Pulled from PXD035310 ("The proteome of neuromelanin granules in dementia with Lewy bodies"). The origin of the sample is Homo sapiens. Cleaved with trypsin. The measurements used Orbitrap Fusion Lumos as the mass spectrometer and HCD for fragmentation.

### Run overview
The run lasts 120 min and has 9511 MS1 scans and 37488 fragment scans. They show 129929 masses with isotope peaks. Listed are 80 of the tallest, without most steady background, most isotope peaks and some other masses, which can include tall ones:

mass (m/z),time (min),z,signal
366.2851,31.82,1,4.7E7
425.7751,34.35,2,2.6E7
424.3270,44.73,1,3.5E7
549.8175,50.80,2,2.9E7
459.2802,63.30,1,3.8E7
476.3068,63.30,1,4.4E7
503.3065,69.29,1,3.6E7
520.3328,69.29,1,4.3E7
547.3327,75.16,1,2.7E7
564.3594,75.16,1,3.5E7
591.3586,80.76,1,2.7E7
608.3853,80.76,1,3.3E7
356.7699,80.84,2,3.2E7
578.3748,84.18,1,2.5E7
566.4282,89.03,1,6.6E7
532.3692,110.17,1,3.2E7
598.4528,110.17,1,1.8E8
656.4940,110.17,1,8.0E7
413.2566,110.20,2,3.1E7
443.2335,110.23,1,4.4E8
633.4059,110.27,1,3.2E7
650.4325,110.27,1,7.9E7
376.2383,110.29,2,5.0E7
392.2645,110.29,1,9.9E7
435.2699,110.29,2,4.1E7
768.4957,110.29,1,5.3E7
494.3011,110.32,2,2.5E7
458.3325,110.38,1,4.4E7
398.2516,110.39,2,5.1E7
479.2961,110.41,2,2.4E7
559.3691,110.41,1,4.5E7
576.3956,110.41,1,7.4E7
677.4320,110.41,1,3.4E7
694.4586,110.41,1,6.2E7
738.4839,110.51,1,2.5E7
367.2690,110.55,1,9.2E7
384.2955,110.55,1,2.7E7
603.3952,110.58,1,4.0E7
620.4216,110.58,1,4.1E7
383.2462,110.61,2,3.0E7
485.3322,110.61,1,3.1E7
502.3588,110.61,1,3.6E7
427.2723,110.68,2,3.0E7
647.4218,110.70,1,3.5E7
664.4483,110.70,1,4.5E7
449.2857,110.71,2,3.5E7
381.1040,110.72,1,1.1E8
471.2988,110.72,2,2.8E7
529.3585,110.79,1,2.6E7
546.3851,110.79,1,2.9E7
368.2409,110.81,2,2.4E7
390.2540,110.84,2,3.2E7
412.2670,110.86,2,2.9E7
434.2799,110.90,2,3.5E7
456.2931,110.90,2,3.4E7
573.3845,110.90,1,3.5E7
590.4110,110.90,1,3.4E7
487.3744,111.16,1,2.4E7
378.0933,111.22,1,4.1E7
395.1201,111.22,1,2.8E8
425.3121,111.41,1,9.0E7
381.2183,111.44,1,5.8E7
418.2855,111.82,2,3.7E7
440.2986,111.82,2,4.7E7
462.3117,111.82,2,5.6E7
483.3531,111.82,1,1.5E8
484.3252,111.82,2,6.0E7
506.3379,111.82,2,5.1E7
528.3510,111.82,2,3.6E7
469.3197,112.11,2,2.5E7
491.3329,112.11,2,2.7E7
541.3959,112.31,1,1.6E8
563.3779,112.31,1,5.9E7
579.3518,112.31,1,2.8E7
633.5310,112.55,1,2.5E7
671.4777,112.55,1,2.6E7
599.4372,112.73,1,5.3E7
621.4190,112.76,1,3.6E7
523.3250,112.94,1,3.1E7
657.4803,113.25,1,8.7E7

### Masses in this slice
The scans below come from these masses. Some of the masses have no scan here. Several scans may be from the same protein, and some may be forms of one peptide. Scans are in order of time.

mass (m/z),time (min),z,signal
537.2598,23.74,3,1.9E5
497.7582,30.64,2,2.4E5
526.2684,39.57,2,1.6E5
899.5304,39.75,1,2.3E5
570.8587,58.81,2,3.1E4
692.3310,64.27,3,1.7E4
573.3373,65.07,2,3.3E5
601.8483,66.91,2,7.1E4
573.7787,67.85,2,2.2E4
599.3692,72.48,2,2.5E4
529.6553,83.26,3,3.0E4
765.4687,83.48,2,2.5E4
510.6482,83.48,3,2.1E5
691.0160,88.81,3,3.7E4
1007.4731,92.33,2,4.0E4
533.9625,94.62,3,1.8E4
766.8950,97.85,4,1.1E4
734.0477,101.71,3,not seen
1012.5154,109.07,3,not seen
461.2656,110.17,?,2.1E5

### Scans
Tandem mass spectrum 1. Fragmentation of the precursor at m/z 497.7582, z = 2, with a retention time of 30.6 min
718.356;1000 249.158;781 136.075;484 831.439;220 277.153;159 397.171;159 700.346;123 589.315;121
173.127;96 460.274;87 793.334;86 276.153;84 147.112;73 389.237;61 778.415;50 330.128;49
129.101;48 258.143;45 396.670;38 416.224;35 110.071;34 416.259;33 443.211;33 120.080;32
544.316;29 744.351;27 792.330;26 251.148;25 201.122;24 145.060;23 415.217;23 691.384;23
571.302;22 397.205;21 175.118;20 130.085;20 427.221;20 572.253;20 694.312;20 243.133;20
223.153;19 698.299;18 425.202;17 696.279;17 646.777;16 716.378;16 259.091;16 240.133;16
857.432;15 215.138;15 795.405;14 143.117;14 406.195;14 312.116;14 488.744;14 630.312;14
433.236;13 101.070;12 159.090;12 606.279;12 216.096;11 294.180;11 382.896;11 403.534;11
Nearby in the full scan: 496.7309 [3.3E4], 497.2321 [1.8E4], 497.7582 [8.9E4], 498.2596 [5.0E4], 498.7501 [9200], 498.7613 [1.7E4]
Best hit: YIEEAIEK
Assignment confidence: 99%
Explained peaks:
147.11  y1
276.15  y2
389.24  y3
460.27  y4
589.32  y5
718.36  y6
831.44  y7
416.22  y7^2
277.15  b2
406.20  b3
606.28  b5
129.10  y1-18
130.09  y1-17
258.14  y2-18
571.30  y5-18
700.35  y6-18
249.16  a2
488.74  prec-18^2
215.14  IE-28 internal
243.13  IE internal
259.09  EE internal
312.12  EEA-18 internal
330.13  EEA internal
443.21  IEEA internal
136.08  imm(Y)

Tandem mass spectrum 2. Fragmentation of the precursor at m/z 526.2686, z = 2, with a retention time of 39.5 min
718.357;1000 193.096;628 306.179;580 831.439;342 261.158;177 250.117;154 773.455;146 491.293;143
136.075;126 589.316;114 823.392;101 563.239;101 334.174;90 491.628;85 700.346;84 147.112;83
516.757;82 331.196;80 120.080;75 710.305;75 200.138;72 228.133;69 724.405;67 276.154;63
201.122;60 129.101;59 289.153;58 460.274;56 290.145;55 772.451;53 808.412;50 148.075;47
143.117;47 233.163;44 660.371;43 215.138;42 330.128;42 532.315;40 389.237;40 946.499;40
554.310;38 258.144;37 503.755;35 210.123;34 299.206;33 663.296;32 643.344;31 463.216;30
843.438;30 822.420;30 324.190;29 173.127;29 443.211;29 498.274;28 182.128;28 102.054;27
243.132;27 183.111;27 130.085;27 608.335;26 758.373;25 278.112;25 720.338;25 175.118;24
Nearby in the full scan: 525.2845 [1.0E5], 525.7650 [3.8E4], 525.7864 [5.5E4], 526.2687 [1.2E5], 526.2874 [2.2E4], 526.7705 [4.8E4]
Compared with scan 1, this peptide measures about 57.02 Da heavier. Shared peaks include that scan's y1, y2, y3, y4, y5, y6 and y7. Shifted by that mass: scan 1's b2 to 334.17, b3 to 463.22, b5 to 663.30.
Best hit: [+57.0215]-YIEEAIEK
Assignment confidence: 80%
Explained peaks:
147.11  y1
276.15  y2
389.24  y3
460.27  y4
589.32  y5
718.36  y6
831.44  y7
334.17  b2
463.22  b3
663.30  b5
129.10  y1-18
130.09  y1-17
258.14  y2-18
700.35  y6-18
758.37  b6-18
193.10  a1
306.18  a2
215.14  IE-28 internal
243.13  IE internal
330.13  EEA internal
443.21  IEEA internal
102.05  imm(E)
136.08  imm(Y)

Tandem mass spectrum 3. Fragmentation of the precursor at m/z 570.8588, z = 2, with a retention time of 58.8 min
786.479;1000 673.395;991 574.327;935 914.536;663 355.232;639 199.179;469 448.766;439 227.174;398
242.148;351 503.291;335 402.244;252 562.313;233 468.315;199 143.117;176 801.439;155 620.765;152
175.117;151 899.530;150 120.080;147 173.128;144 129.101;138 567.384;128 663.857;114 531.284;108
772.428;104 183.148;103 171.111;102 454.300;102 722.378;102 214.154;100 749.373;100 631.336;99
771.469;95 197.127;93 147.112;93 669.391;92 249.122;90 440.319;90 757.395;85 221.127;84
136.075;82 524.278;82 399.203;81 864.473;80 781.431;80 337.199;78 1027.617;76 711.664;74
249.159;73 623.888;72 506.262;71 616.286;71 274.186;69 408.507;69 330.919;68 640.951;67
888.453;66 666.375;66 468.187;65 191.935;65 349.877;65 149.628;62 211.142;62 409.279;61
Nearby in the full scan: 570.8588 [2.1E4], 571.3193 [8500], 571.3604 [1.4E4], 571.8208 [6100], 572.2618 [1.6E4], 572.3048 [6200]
Best hit: ILQLVATGAVR
Assignment confidence: 99%
Explained peaks:
175.12  y1
274.19  y2
402.24  y4
503.29  y5
574.33  y6
673.40  y7
337.20  y7^2
786.48  y8
914.54  y9
1027.62  y10
227.17  b2
355.23  b3
468.32  b4
567.38  b5
448.77  y9-18^2
199.18  a2
440.32  a4
143.12  VA-28 internal
171.11  VA internal
214.15  LQ-28 internal
242.15  LQ internal
454.30  LQLV internal

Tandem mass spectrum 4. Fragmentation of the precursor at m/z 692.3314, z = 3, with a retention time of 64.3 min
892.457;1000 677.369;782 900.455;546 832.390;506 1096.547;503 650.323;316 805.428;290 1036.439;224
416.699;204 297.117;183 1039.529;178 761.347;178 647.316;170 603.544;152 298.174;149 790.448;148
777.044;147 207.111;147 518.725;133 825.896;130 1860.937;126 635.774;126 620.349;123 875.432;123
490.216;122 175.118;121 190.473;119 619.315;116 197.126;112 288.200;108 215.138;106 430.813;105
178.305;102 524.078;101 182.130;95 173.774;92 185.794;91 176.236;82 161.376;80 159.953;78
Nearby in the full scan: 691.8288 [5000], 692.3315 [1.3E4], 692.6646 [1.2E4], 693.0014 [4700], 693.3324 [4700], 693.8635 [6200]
Best hit: [+57.0215]-LQQGYNAM[+15.9949]GFSQGGQFLR
Assignment confidence: 65%
Explained peaks:
175.12  y1
288.20  y2
620.35  y5
677.37  y6
805.43  y7
892.46  y8
1039.53  y9
1096.55  y10
647.32  b5
761.35  b6
832.39  b7
1036.44  b9
875.43  y8-17
619.32  a5

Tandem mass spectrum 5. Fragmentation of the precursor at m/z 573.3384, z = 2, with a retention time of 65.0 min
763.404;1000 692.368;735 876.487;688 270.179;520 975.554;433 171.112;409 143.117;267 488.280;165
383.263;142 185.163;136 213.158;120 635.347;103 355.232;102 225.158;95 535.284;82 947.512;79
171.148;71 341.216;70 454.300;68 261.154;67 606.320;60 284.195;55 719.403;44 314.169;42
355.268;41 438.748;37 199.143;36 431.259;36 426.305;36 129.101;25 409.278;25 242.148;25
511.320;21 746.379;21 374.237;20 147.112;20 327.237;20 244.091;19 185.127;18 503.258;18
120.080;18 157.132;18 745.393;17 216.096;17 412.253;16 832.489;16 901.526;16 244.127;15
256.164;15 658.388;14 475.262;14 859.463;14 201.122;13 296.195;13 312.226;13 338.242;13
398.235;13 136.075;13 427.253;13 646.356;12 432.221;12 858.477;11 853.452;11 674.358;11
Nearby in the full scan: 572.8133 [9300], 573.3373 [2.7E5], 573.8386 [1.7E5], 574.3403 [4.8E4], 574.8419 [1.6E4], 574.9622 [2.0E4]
Best hit: AVVLAGFGGLNK
Assignment confidence: 99%
Explained peaks:
147.11  y1
261.15  y2
374.24  y3
431.26  y4
488.28  y5
635.35  y6
692.37  y7
763.40  y8
876.49  y9
438.75  y9^2
975.55  y10
171.11  b2
270.18  b3
383.26  b4
454.30  b5
511.32  b6
658.39  b7
129.10  y1-18
244.13  y2-17
746.38  y8-17
859.46  y9-17
143.12  a2
355.27  a4
426.31  a5
157.13  LA-28 internal
171.15  VV-28 internal
185.13  LA internal
185.16  VL-28 internal
199.14  VV internal
213.16  VL internal
242.15  LAG internal
284.20  VLA internal
312.23  VVL internal
341.22  VLAG internal
120.08  imm(F)

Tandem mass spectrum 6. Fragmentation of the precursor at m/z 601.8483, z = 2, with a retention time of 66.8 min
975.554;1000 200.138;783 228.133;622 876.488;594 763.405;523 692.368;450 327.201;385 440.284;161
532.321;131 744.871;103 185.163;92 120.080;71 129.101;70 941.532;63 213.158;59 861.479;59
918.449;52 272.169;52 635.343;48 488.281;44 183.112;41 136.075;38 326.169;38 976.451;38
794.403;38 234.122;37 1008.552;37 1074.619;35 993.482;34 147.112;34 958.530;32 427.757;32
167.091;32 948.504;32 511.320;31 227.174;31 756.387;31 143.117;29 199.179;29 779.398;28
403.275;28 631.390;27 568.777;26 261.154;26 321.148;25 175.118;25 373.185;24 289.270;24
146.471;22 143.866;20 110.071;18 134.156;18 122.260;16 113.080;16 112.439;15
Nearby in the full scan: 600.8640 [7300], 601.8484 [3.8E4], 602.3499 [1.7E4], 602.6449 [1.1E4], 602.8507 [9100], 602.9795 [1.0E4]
Against scan 5, this peptide measures about 57.02 Da heavier. Recurring here: that scan's y1, y2, y5, y6, y7, y8, y9 and y10. Moved by the same mass: scan 5's b2 to 228.13, b3 to 327.20, b4 to 440.28, b5 to 511.32.
Best hit: [+57.0215]-AVVLAGFGGLNK
Assignment confidence: 85%
Explained peaks:
147.11  y1
261.15  y2
488.28  y5
635.34  y6
692.37  y7
763.41  y8
876.49  y9
975.55  y10
1074.62  y11
228.13  b2
327.20  b3
440.28  b4
511.32  b5
129.10  y1-18
958.53  y10-17
200.14  a2
185.16  VL-28 internal
213.16  VL internal
120.08  imm(F)

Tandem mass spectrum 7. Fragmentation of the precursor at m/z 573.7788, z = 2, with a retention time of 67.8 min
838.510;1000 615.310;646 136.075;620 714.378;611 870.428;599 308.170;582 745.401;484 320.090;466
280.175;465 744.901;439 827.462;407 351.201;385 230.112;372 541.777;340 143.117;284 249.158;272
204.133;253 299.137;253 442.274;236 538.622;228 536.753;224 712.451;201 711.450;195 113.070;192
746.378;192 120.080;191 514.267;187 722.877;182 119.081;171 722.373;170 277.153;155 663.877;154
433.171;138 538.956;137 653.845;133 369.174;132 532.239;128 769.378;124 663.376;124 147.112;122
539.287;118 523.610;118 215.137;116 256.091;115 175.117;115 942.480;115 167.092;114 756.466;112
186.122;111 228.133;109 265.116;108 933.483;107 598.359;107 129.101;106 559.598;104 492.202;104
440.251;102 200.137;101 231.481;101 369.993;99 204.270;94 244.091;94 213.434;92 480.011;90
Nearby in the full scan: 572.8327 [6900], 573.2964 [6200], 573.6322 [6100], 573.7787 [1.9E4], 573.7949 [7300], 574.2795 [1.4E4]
Best hit: [+57.0215]-M[+15.9949]DLVTYFGK
Assignment confidence: 90%
Explained peaks:
147.11  y1
204.13  y2
351.20  y3
514.27  y4
615.31  y5
714.38  y6
827.46  y7
942.48  y8
320.09  b2
433.17  b3
532.24  b4
129.10  y1-18
186.12  y2-18
256.09  b2-64
369.17  b3-64
541.78  prec-64^2
120.08  imm(F)
136.08  imm(Y)

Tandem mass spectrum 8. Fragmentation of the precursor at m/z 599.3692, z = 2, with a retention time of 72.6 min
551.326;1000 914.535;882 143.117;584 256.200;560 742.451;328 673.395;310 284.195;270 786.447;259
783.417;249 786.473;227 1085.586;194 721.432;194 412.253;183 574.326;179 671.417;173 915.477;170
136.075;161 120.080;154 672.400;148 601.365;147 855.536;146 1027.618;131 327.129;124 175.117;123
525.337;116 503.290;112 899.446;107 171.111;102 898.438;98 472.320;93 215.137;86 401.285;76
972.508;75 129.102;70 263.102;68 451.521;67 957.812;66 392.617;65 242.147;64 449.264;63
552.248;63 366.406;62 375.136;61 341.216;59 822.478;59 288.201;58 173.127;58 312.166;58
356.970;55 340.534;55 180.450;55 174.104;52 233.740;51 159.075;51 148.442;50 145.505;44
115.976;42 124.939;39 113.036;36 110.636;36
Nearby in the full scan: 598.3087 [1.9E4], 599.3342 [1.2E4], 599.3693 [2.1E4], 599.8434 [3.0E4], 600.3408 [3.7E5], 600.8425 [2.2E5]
Compared with scan 3, the neutral mass is about 57.02 Da heavier. Shared peaks include scan 3's y1, y5, y6, y7, y8, y9 and y10. Moved by the same mass: that scan's b2 to 284.20, b3 to 412.25, b4 to 525.34.
Best hit: [+57.0215]-ILQLVATGAVR
Assignment confidence: 85%
Explained peaks:
175.12  y1
503.29  y5
574.33  y6
673.40  y7
786.47  y8
914.54  y9
1027.62  y10
171.11  b1
284.20  b2
412.25  b3
525.34  b4
143.12  a1
256.20  a2
159.08  TG internal
242.15  LQ internal
341.22  QLV internal

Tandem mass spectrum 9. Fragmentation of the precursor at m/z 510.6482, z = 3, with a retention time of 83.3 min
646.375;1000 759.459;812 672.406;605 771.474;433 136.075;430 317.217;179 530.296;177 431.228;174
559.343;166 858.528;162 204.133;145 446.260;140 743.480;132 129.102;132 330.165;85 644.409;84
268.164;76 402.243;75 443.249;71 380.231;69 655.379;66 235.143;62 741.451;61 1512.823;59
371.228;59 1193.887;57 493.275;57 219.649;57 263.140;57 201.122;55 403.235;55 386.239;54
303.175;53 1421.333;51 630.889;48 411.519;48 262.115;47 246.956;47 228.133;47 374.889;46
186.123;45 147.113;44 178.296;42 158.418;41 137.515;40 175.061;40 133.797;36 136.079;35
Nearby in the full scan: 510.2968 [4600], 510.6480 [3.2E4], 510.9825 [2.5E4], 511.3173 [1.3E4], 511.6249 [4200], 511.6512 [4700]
Best hit: KIPGIYVLSLEIGK
Assignment confidence: 99%
Explained peaks:
147.11  y1
204.13  y2
317.22  y3
446.26  y4
559.34  y5
646.38  y6
759.46  y7
380.23  y7^2
858.53  y8
672.41  b6
771.47  b7
386.24  b7^2
129.10  y1-18
186.12  y2-18
741.45  y7-18
371.23  y7-18^2
655.38  b6-17
644.41  a6
743.48  a7
201.12  LS internal
235.14  YV-28 internal
263.14  YV internal
268.16  IPG internal
330.17  SLE internal
431.23  PGIY internal
443.25  LSLE internal
530.30  PGIYV internal
136.08  imm(Y)

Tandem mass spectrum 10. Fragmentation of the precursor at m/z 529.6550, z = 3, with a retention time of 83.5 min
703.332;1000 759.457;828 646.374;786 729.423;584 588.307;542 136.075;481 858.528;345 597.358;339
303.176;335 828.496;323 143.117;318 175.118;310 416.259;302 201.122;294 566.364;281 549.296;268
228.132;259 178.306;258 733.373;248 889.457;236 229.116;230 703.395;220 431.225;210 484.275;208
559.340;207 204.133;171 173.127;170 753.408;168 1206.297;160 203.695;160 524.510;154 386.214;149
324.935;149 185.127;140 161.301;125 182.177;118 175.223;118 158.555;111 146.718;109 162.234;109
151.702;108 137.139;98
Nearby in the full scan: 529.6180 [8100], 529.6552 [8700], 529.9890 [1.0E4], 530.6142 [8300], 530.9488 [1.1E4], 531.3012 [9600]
Best hit: [+57.0215]-KIPGIYVLSLEIGK
Assignment confidence: 30%
Other candidates: K[+57.0215]IPGIYVLSLEIGK 5%
Localization is not certain.
Explained peaks under the best match:
204.13  y2
559.34  y5
646.37  y6
759.46  y7
858.53  y8
566.36  b5
729.42  b6
828.50  b7
431.23  PGIY internal
136.08  imm(Y)

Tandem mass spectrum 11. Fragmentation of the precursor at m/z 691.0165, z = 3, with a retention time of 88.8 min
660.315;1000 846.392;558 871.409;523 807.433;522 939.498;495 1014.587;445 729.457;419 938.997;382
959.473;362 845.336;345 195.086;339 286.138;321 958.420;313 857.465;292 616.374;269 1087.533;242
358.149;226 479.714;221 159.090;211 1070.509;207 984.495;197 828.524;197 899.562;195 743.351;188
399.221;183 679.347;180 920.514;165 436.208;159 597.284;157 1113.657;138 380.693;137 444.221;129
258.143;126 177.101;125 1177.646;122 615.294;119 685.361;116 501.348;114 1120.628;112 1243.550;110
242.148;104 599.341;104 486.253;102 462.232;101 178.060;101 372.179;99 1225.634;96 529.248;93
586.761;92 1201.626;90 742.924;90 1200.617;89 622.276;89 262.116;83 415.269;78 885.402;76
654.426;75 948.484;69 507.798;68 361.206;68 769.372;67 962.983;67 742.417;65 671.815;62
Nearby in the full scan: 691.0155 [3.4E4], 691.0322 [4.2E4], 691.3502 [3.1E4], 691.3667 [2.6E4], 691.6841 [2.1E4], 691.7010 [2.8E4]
Best hit: [+57.0215]-VELSEQQLQLWPSDVDK
Assignment confidence: 60%
Other candidates: VE[+57.0215]LSEQQLQLWPSDVDK 10%
Localization is not certain.
Explained peaks under the best match:
361.21  y3
660.32  y6
846.39  y7
959.47  y8
1087.53  y9
1200.62  y10
286.14  b2
399.22  b3
486.25  b4
615.29  b5
743.35  b6
871.41  b7
984.50  b8
1225.63  b10
1070.51  y9-17
597.28  b5-18
258.14  a2
159.09  imm(W)
1201.63  y10 isotope

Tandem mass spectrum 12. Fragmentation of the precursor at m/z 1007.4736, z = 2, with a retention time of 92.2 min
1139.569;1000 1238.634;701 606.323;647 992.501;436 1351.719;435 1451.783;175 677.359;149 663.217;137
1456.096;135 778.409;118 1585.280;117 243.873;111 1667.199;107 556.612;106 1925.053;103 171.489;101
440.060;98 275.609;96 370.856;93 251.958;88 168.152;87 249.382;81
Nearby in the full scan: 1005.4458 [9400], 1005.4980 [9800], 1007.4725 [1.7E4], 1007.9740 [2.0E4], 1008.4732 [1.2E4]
Best hit: GADC[+57.0215]C[+57.0215]VLVFDVTAPNTFK
Assignment confidence: 90%
Explained peaks:
606.32  y5
677.36  y6
778.41  y7
992.50  y9
1139.57  y10
1238.63  y11
1351.72  y12
663.22  b6

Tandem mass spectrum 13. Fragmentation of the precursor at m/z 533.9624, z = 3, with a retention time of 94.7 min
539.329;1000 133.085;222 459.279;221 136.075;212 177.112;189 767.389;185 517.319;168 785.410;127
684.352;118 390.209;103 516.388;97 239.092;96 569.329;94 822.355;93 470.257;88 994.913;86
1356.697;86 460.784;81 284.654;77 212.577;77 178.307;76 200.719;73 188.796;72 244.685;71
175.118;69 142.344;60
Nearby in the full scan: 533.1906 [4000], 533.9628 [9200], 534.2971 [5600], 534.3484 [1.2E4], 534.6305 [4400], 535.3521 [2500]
Best hit: [+57.0215]-LLDAVDTYIPVPAR
Assignment confidence: 35%
Explained peaks:
175.12  y1
539.33  y5
470.26  b4
569.33  b5
684.35  b6
785.41  b7
767.39  b7-18
136.08  imm(Y)

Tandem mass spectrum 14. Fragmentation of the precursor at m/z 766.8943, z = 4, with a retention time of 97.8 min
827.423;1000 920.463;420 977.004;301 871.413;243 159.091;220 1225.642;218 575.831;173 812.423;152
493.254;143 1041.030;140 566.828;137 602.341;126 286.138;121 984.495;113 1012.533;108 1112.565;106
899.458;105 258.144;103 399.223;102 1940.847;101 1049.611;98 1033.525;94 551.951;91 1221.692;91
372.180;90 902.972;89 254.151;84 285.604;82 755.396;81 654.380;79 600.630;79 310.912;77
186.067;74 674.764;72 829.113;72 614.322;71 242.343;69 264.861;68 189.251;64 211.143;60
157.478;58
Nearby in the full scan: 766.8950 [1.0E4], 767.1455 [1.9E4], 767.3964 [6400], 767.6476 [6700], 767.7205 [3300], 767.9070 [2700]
Best hit: [+57.0215]-VELSEQQLQLWPSDVDKLSPTDNLPR
Assignment confidence: 35%
Explained peaks:
614.32  y5
812.42  y7
899.46  y8
1012.53  y9
827.42  y15^2
551.95  y15^3
920.46  y16^2
977.00  y17^2
1041.03  y18^2
286.14  b2
399.22  b3
871.41  b7
984.50  b8
1112.57  b9
1225.64  b10
258.14  a2
211.14  LP internal
159.09  imm(W)

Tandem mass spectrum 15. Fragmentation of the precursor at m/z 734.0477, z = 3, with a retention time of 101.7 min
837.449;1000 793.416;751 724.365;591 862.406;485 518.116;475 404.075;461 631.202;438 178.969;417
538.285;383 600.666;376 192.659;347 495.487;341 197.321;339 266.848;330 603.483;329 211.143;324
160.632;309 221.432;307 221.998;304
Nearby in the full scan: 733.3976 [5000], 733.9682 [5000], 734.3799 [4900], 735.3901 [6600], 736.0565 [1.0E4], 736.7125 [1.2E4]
Best hit: none found

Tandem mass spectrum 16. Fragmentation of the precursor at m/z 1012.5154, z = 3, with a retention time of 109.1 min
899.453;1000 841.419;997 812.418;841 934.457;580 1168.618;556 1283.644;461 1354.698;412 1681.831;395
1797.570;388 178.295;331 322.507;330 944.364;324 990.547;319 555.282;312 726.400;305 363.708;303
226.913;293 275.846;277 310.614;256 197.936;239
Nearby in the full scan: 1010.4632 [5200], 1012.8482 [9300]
Best hit: VELSEQQLQLWPSDVDK[+27.9949]LSPTDNLPR
Assignment confidence: 40%
Explained peaks:
812.42  y7
899.45  y8
1283.64  y11
1681.83  y15
841.42  y15^2
934.46  y16^2
1168.62  b10
1354.70  b11

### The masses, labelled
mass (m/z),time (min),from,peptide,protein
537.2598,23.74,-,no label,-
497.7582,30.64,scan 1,YIEEAIEK,GLUL
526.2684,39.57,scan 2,[+57.0215]-YIEEAIEK (uncertain),"GLUL, if the peptide is right"
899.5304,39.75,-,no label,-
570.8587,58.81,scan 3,ILQLVATGAVR,QARS1
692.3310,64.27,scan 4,[+57.0215]-LQQGYNAM[+15.9949]GFSQGGQFLR (uncertain),"PPT1, if the peptide is right"
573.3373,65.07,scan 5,AVVLAGFGGLNK,VAT1L
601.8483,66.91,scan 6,[+57.0215]-AVVLAGFGGLNK,VAT1L
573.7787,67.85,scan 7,[+57.0215]-M[+15.9949]DLVTYFGK,CNP
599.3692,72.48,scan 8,[+57.0215]-ILQLVATGAVR,QARS1
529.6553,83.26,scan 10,[+57.0215]-KIPGIYVLSLEIGK (only a guess),"PPT1, if the peptide is right"
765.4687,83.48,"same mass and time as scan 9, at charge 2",KIPGIYVLSLEIGK,PPT1
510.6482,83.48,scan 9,KIPGIYVLSLEIGK,PPT1
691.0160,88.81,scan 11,[+57.0215]-VELSEQQLQLWPSDVDK (uncertain),"CNP, if the peptide is right"
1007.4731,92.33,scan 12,GADC[+57.0215]C[+57.0215]VLVFDVTAPNTFK,RAB7A
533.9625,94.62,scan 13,[+57.0215]-LLDAVDTYIPVPAR (only a guess),"TUFM, if the peptide is right"
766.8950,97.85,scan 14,[+57.0215]-VELSEQQLQLWPSDVDKLSPTDNLPR (only a guess),"CNP, if the peptide is right"
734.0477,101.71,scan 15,no label,-
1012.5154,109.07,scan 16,VELSEQQLQLWPSDVDK[+27.9949]LSPTDNLPR (only a guess),"CNP, if the peptide is right"
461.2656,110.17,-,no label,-